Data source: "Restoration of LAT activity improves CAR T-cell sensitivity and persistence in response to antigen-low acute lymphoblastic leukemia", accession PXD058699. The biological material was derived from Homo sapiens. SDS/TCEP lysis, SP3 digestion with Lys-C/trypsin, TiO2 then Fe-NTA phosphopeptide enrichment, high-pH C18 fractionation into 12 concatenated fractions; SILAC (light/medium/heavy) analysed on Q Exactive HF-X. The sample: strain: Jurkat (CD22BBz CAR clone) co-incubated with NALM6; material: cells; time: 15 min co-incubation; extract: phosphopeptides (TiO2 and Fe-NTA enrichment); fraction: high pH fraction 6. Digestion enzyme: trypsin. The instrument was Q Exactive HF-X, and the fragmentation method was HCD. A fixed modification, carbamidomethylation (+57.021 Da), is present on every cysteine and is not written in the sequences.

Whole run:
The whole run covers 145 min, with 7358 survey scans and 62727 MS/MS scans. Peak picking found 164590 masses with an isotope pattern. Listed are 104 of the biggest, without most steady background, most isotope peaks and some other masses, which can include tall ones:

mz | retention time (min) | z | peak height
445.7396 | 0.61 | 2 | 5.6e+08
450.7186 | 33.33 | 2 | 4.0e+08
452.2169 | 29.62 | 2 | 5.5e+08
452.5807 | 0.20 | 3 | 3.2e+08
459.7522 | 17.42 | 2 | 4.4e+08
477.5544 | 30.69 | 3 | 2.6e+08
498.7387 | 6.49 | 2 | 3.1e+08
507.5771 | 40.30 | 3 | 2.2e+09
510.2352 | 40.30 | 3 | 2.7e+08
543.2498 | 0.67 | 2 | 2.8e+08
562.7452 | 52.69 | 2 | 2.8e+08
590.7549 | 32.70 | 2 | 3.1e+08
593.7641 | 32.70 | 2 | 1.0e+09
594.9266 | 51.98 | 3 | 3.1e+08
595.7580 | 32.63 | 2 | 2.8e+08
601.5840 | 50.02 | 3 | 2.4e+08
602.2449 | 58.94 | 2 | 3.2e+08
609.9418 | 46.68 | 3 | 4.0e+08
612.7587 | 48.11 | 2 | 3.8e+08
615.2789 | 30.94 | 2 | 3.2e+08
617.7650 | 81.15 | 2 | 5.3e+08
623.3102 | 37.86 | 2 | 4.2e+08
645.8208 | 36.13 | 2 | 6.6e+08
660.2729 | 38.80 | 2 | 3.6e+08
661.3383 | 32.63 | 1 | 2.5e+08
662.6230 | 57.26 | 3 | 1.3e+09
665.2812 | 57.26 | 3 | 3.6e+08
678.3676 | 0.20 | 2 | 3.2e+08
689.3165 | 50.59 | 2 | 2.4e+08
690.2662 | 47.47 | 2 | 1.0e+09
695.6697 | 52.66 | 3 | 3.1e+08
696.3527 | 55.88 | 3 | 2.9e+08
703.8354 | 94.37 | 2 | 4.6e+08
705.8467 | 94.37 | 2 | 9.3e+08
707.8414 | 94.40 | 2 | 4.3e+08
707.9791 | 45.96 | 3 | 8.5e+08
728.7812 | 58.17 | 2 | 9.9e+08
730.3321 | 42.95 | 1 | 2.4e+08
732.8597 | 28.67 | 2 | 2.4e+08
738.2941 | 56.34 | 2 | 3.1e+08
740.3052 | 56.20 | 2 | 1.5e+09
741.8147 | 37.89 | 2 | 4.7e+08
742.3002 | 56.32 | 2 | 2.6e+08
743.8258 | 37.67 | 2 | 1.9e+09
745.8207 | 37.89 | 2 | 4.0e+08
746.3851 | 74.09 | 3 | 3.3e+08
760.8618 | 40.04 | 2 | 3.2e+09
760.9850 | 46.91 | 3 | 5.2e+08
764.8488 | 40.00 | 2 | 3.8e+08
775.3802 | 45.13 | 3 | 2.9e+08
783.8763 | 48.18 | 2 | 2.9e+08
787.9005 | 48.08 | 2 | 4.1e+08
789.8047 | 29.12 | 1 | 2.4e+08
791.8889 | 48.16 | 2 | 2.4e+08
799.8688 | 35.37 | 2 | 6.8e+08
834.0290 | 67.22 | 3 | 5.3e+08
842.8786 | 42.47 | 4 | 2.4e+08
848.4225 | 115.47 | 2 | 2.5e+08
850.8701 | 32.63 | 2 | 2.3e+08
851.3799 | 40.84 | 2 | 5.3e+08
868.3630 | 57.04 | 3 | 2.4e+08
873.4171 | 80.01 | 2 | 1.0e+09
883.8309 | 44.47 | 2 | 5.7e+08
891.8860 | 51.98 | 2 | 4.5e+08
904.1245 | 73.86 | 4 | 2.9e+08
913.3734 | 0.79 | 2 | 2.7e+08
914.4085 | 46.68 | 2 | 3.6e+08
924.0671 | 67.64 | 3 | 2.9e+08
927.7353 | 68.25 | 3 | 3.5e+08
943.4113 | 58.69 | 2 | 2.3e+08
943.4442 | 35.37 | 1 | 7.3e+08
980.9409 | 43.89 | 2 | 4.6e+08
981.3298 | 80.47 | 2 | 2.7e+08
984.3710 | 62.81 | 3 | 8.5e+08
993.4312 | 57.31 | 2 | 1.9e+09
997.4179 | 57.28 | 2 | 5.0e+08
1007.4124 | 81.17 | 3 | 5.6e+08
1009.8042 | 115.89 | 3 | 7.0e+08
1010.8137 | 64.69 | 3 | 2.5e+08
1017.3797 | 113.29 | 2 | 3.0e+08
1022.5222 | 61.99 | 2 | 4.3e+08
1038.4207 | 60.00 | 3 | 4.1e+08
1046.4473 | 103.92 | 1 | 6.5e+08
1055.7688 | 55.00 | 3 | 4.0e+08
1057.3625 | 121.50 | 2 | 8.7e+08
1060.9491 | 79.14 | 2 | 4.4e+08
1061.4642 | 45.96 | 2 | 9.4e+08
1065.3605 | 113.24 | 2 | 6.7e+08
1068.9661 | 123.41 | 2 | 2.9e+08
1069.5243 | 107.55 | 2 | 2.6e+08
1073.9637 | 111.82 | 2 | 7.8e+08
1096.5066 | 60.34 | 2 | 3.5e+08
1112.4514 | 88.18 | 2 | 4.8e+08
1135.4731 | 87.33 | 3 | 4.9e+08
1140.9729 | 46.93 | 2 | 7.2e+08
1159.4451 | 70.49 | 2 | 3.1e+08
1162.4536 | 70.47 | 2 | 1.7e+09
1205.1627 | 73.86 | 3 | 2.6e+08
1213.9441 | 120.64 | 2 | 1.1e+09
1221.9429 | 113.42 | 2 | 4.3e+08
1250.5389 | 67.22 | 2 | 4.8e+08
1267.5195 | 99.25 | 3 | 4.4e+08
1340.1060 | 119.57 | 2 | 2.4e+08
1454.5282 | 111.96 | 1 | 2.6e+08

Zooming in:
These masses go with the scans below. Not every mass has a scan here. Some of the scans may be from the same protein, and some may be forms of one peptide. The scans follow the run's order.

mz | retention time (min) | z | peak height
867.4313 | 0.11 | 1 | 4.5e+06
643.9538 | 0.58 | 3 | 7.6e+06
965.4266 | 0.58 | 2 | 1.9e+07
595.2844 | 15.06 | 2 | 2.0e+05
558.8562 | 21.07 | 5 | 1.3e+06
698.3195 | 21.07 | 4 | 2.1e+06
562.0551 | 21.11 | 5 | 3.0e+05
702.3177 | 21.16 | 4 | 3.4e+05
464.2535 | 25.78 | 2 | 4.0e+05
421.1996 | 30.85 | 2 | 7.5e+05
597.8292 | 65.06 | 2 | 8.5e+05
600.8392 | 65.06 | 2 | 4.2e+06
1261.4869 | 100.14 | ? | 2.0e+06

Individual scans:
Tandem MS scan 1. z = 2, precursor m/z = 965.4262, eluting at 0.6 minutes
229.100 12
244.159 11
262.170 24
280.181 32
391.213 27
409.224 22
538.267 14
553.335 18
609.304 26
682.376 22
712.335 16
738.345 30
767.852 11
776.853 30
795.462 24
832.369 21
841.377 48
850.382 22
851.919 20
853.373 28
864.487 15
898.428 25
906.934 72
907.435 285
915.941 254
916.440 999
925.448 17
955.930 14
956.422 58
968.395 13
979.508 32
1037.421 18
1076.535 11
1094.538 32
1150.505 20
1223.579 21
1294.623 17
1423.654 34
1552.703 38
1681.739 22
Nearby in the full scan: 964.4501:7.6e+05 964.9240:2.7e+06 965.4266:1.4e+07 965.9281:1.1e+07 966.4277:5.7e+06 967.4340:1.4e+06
Top candidate: ER[Label:13C(6)]EK[Label:2H(4)]EIS[Phospho]DDEAEEEK[Label:2H(4)]
Chance of being right: 90%
Identified fragments: 262.17 y2-H2O, 280.18 y2, 391.21 y3-H2O, 409.22 y3, 538.27 y4, 553.34 b4, 609.30 y5, 682.38 b5, 712.34 b12-H3PO4^2, 738.35 y6, 776.85 b13-H3PO4^2, 795.46 b6, 841.38 b14-H3PO4^2, 851.92 y14-H3PO4^2, 853.37 y7, 864.49 b7-H3PO4, 916.44 p-H3PO4^2, 956.42 p-H2O^2, 968.40 y8, 979.51 b8-H3PO4, 1037.42 y9-H3PO4, 1094.54 b9-H3PO4, 1150.51 y10-H3PO4, 1223.58 b10-H3PO4, 1294.62 b11-H3PO4, 1423.65 b12-H3PO4, 1552.70 b13-H3PO4, 1681.74 b14-H3PO4

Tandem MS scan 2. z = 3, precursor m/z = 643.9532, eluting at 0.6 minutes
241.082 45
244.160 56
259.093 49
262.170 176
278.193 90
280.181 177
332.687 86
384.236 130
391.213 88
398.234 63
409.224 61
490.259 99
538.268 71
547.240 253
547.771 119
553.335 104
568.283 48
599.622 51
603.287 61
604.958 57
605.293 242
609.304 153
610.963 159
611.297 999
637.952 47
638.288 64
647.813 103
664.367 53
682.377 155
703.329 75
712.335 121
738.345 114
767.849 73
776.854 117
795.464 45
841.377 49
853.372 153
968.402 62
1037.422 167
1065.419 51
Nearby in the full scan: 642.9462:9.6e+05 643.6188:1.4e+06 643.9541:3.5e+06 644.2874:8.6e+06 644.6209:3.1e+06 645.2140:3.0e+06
Same neutral mass as scan 1, in a different charge state and at about the same time. Shared peaks include that scan's b6, y2, y3, y4, y5, y6, y7 and y8.
Top candidate: ER[Label:13C(6)]EK[Label:2H(4)]EIS[Phospho]DDEAEEEK[Label:2H(4)]
Chance of being right: 90%
Identified fragments: 241.08 EE-H2O internal, 259.09 EE internal, 262.17 y2-H2O, 280.18 y2, 332.69 b5-H2O^2, 391.21 y3-H2O, 398.23 b6^2, 409.22 y3, 490.26 b8-H3PO4^2, 538.27 y4, 547.77 b9-H3PO4^2, 553.34 b4, 609.30 y5, 611.30 p-H3PO4^3, 637.95 p-H2O^3, 638.29 p-H2O^3 M+1, 647.81 b11-H3PO4^2, 664.37 b5-H2O, 682.38 b5, 712.34 b12-H3PO4^2, 738.35 y6, 776.85 b13-H3PO4^2, 795.46 b6, 841.38 b14-H3PO4^2, 853.37 y7, 968.40 y8, 1037.42 y9-H3PO4

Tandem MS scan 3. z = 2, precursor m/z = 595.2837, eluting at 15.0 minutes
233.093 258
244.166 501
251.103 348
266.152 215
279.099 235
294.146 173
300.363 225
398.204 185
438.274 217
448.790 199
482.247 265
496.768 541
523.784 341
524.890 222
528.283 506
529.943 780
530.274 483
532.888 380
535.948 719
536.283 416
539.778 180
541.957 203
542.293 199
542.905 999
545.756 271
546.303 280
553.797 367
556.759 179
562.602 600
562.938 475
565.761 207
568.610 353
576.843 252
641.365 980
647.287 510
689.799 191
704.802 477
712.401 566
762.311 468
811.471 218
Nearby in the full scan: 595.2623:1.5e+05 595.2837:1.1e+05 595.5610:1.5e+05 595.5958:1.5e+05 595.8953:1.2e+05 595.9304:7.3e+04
Top candidate: none found

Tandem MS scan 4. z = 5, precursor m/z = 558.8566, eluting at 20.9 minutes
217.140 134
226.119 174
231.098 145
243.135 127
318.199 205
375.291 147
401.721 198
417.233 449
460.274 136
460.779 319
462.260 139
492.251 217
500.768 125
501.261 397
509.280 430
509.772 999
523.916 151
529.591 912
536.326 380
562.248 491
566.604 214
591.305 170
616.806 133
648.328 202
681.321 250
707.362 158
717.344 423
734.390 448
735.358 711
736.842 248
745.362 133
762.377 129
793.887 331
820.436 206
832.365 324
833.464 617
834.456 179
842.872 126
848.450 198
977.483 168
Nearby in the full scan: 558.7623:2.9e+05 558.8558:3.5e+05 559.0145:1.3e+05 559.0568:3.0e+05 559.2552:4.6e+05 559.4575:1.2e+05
Top candidate: AR[Label:13C(6)]PMEGSLEEPQETSHSGS[Phospho]DK[Label:2H(4)]EHR[Label:13C(6)]
Chance of being right: 45%
Next best: AR[Label:13C(6)]PMEGSLEEPQETS[Phospho]HSGSDK[Label:2H(4)]EHR[Label:13C(6)], probability 25%; AR[Label:13C(6)]PMEGSLEEPQETSHS[Phospho]GSDK[Label:2H(4)]EHR[Label:13C(6)], probability 15%; AR[Label:13C(6)]PMEGSLEEPQET[Phospho]SHSGSDK[Label:2H(4)]EHR[Label:13C(6)], probability 10%
Identified fragments for the first candidate: 217.14 b2-NH3, 318.20 y2, 462.26 b4, 562.25 y14^3, 591.31 b5, 616.81 y11-H3PO4^2, 648.33 b6, 681.32 y12-H3PO4^2, 707.36 a7, 717.34 b7-H2O, 735.36 b7, 745.36 y13-H3PO4^2, 793.89 y14-H3PO4^2, 820.44 y7-H3PO4, 842.87 y14^2, 848.45 b8, 977.48 b9

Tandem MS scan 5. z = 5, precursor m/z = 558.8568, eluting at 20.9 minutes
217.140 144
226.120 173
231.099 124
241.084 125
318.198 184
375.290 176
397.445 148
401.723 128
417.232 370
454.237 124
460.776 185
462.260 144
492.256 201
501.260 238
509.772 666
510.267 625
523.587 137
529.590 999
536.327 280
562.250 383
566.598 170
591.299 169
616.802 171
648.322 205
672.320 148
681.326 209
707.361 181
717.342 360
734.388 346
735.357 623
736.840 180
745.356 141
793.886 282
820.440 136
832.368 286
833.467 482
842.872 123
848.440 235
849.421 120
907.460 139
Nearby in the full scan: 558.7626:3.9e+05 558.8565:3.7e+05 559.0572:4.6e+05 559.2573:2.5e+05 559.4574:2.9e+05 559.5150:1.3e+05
Top candidate: AR[Label:13C(6)]PMEGSLEEPQETSHSGS[Phospho]DK[Label:2H(4)]EHR[Label:13C(6)]
Chance of being right: 60%
Next best: AR[Label:13C(6)]PMEGSLEEPQETSHS[Phospho]GSDK[Label:2H(4)]EHR[Label:13C(6)], probability 30%
Identified fragments for the first candidate: 217.14 b2-NH3, 318.20 y2, 454.24 y8-H3PO4^2, 462.26 b4, 562.25 y14^3, 591.30 b5, 616.80 y11-H3PO4^2, 648.32 b6, 681.33 y12-H3PO4^2, 707.36 a7, 717.34 b7-H2O, 735.36 b7, 745.36 y13-H3PO4^2, 793.89 y14-H3PO4^2, 820.44 y7-H3PO4, 842.87 y14^2, 848.44 b8, 907.46 y8-H3PO4

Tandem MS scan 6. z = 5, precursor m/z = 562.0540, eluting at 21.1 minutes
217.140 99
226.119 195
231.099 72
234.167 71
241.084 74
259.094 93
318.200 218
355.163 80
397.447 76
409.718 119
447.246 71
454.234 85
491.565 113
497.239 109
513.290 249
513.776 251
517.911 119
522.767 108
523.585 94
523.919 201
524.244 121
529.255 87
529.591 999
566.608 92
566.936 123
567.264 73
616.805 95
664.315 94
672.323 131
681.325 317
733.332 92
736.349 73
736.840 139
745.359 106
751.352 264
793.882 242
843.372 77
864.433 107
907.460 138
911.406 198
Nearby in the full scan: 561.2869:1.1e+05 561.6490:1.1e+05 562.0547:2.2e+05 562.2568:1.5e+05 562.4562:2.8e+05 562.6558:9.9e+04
Top candidate: AR[Label:13C(6)]PM[Oxidation]EGSLEEPQETSHS[Phospho]GSDK[Label:2H(4)]EHR[Label:13C(6)]
Chance of being right: 50%
Next best: AR[Label:13C(6)]PM[Oxidation]EGSLEEPQETSHSGS[Phospho]DK[Label:2H(4)]EHR[Label:13C(6)], probability 45%
Identified fragments for the first candidate: 217.14 b2-NH3, 234.17 b2, 318.20 y2, 355.16 EPQ internal, 447.25 y3, 454.23 y8-H3PO4^2, 497.24 b9^2, 522.77 y9-H3PO4^2, 616.81 y11-H3PO4^2, 664.32 b6, 681.33 y12-H3PO4^2, 733.33 b7-H2O, 745.36 y13-H3PO4^2, 751.35 b7, 793.88 y14-H3PO4^2, 864.43 b8, 907.46 y8-H3PO4

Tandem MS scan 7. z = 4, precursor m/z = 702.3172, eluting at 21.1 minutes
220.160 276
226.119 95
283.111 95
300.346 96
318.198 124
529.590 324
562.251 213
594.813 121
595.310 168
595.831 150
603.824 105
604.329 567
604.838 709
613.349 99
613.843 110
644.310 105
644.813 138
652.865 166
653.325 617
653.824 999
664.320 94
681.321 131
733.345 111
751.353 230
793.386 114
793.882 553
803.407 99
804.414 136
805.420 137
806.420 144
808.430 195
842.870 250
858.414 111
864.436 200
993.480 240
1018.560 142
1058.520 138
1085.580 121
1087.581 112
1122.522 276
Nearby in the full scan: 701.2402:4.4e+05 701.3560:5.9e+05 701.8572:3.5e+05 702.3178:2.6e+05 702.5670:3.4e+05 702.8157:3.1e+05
Top candidate: AR[Label:13C(6)]PM[Oxidation]EGSLEEPQETS[Phospho]HSGSDK[Label:2H(4)]EHR[Label:13C(6)]
Chance of being right: 25%
Next best: AR[Label:13C(6)]PM[Oxidation]EGSLEEPQETSHSGS[Phospho]DK[Label:2H(4)]EHR[Label:13C(6)], probability 25%; AR[Label:13C(6)]PM[Oxidation]EGSLEEPQETSHS[Phospho]GSDK[Label:2H(4)]EHR[Label:13C(6)], probability 20%; AR[Label:13C(6)]PM[Oxidation]EGSLEEPQET[Phospho]SHSGSDK[Label:2H(4)]EHR[Label:13C(6)], probability 15%
Identified fragments for the first candidate: 318.20 y2, 562.25 y14^3, 664.32 b6, 681.32 y12-H3PO4^2, 733.35 b7-H2O, 751.35 b7, 793.88 y14-H3PO4^2, 842.87 y14^2, 864.44 b8, 993.48 b9, 1058.52 b10-CH4SO, 1122.52 b10

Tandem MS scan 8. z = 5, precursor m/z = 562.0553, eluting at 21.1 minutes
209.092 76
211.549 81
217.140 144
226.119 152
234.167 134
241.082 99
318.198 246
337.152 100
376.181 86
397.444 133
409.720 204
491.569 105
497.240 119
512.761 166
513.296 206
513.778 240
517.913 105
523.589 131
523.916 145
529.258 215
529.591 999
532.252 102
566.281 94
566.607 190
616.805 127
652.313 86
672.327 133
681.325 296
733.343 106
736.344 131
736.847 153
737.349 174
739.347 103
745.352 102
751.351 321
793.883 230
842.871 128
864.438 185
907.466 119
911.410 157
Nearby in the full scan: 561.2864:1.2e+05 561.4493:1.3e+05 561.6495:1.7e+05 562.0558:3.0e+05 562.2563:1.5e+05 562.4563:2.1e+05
Top candidate: AR[Label:13C(6)]PM[Oxidation]EGSLEEPQETSHSGS[Phospho]DK[Label:2H(4)]EHR[Label:13C(6)]
Chance of being right: 35%
Next best: AR[Label:13C(6)]PM[Oxidation]EGSLEEPQETSHS[Phospho]GSDK[Label:2H(4)]EHR[Label:13C(6)], probability 35%; AR[Label:13C(6)]PM[Oxidation]EGSLEEPQETS[Phospho]HSGSDK[Label:2H(4)]EHR[Label:13C(6)], probability 20%
Identified fragments for the first candidate: 217.14 b2-NH3, 234.17 b2, 318.20 y2, 376.18 b7^2, 497.24 b9^2, 566.28 y10-H3PO4^2, 616.81 y11-H3PO4^2, 681.33 y12-H3PO4^2, 733.34 b7-H2O, 745.35 y13-H3PO4^2, 751.35 b7, 793.88 y14-H3PO4^2, 842.87 y14^2, 864.44 b8, 907.47 y8-H3PO4

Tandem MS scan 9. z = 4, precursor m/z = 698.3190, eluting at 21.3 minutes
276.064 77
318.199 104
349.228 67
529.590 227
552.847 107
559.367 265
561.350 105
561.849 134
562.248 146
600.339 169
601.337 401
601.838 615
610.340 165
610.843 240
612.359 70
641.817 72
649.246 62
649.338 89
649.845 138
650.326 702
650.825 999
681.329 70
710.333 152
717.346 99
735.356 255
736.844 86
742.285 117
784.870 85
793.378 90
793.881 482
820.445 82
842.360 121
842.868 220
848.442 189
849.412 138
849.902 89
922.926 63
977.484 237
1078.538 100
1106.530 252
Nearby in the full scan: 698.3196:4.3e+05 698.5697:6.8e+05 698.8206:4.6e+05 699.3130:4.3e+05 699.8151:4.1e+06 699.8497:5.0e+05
Top candidate: AR[Label:13C(6)]PMEGSLEEPQETSHSGS[Phospho]DK[Label:2H(4)]EHR[Label:13C(6)]
Chance of being right: 30%
Next best: AR[Label:13C(6)]PMEGSLEEPQETS[Phospho]HSGSDK[Label:2H(4)]EHR[Label:13C(6)], probability 25%; AR[Label:13C(6)]PMEGSLEEPQETSHS[Phospho]GSDK[Label:2H(4)]EHR[Label:13C(6)], probability 20%; AR[Label:13C(6)]PMEGSLEEPQET[Phospho]SHSGSDK[Label:2H(4)]EHR[Label:13C(6)], probability 10%
Identified fragments for the first candidate: 318.20 y2, 561.35 y4-H2O, 562.25 y14^3, 681.33 y12-H3PO4^2, 717.35 b7-H2O, 735.36 b7, 793.88 y14-H3PO4^2, 820.45 a8, 842.87 y14^2, 848.44 b8, 922.93 y16-H3PO4^2, 977.48 b9, 1078.54 a10, 1106.53 b10

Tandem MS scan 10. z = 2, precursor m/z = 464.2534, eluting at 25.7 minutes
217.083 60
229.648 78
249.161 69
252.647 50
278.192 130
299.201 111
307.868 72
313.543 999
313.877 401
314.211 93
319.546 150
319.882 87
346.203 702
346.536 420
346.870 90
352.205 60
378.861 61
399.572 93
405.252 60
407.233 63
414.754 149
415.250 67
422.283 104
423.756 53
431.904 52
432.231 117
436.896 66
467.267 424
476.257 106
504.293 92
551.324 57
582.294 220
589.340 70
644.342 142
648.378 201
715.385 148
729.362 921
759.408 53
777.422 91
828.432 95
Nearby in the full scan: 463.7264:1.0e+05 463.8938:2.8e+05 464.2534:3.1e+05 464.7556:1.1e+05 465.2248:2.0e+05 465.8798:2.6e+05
Top candidate: VVFDSAQR[Label:13C(6)]
Chance of being right: 99%
Identified fragments: 467.27 y4, 582.29 y5, 729.36 y6, 828.43 y7

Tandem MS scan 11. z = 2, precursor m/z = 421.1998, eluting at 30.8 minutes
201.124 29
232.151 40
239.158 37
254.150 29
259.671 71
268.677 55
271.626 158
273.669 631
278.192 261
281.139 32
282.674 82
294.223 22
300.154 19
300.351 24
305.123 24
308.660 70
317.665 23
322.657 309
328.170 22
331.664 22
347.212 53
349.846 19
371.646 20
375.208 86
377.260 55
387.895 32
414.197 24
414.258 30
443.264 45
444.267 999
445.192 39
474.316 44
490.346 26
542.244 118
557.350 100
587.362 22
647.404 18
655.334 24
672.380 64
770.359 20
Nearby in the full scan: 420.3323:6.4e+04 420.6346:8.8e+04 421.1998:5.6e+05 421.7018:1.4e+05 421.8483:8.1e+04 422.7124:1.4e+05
Top candidate: ADIPS[Phospho]PR[Label:13C(6)]
Chance of being right: 50%
Next best: ADLPS[Phospho]PR[Label:13C(6)], probability 50%
Identified fragments for the first candidate: 271.63 y4^2, 278.19 y2, 300.15 b3, 328.17 y5^2, 347.21 y3-H3PO4, 444.27 y4-H3PO4, 445.19 y3, 542.24 y4, 557.35 y5-H3PO4, 655.33 y5, 672.38 y6-H3PO4, 770.36 y6

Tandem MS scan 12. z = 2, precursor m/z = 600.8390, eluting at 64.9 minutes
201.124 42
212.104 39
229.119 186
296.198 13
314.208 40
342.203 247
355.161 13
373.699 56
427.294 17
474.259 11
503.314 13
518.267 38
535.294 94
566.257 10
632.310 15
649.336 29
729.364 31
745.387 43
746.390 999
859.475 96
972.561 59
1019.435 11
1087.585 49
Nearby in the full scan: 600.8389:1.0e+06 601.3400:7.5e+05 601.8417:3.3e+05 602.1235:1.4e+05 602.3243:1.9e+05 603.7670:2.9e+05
Top candidate: IDIIPNPQER[Label:13C(6)]
Chance of being right: 99%
Identified fragments: 201.12 a2, 212.10 PN internal, 229.12 b2, 314.21 a3, 342.20 b3, 355.16 PQE internal, 373.70 y6^2, 518.27 y4-NH3, 535.29 y4, 566.26 PNPQE internal, 632.31 y5-NH3, 649.34 y5, 729.36 y6-NH3, 746.39 y6, 859.48 y7, 972.56 y8, 1087.59 y9

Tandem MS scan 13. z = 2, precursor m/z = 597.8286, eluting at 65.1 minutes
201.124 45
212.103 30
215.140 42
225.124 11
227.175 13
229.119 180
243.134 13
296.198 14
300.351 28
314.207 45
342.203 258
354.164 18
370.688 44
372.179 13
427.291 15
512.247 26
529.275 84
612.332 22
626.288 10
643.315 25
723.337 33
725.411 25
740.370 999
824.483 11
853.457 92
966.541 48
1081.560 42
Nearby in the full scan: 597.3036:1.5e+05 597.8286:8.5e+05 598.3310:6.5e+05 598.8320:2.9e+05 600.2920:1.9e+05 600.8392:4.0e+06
Relative to scan 12, the neutral mass is about 6.02 Da lighter. The peaks in common include scan 12's b2 and b3. Moved by the same mass, divided by the ion's charge: that scan's y4 to 529.28, y5 to 643.32, y6 to 740.37, y6^2 to 370.69, y7 to 853.46.
Top candidate: IDIIPNPQER
Chance of being right: 98%
Identified fragments: 201.12 a2, 212.10 PN internal, 227.18 II internal, 229.12 b2, 314.21 a3, 342.20 b3, 370.69 y6^2, 512.25 y4-NH3, 529.28 y4, 626.29 y5-NH3, 643.32 y5, 723.34 y6-NH3, 740.37 y6, 853.46 y7, 966.54 y8, 1081.56 y9

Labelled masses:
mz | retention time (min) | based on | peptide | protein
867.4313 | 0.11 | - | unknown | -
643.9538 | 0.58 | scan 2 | ER[Label:13C(6)]EK[Label:2H(4)]EIS[Phospho]DDEAEEEK[Label:2H(4)] | HSP90AB1
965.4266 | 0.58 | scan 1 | ER[Label:13C(6)]EK[Label:2H(4)]EIS[Phospho]DDEAEEEK[Label:2H(4)] | HSP90AB1
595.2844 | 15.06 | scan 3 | unknown | -
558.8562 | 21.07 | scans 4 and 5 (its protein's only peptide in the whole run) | AR[Label:13C(6)]PMEGSLEEPQETSHSGS[Phospho]DK[Label:2H(4)]EHR[Label:13C(6)] (site uncertain) | UPF3A (rests on one peptide)
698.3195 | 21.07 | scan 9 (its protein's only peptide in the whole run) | AR[Label:13C(6)]PMEGSLEEPQETSHSGS[Phospho]DK[Label:2H(4)]EHR[Label:13C(6)] (site uncertain) | UPF3A (rests on one peptide)
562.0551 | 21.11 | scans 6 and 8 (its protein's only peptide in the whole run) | AR[Label:13C(6)]PM[Oxidation]EGSLEEPQETSHS[Phospho]GSDK[Label:2H(4)]EHR[Label:13C(6)] (site uncertain) | UPF3A (rests on one peptide)
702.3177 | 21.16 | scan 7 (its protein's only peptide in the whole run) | AR[Label:13C(6)]PM[Oxidation]EGSLEEPQETS[Phospho]HSGSDK[Label:2H(4)]EHR[Label:13C(6)] (site uncertain) | UPF3A (rests on one peptide)
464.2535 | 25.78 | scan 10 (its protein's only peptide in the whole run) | VVFDSAQR[Label:13C(6)] | APEH (rests on one peptide)
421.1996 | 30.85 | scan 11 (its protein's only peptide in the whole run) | ADIPS[Phospho]PR[Label:13C(6)] (I or L uncertain) | ENC1 (or a close relative) (rests on one peptide)
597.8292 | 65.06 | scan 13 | IDIIPNPQER | HSP90AB1 (or a close relative)
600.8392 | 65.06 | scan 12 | IDIIPNPQER[Label:13C(6)] | HSP90AB1 (or a close relative)
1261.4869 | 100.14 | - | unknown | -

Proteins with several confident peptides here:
- Scans 1, 2, 12 and 13: 2 peptides of Heat shock protein HSP 90-beta (HSP90AB1, P08238). These scans cover residues 73-82 and 220-234 of its 724 residues. 1 of the peptides could also come from a close relative.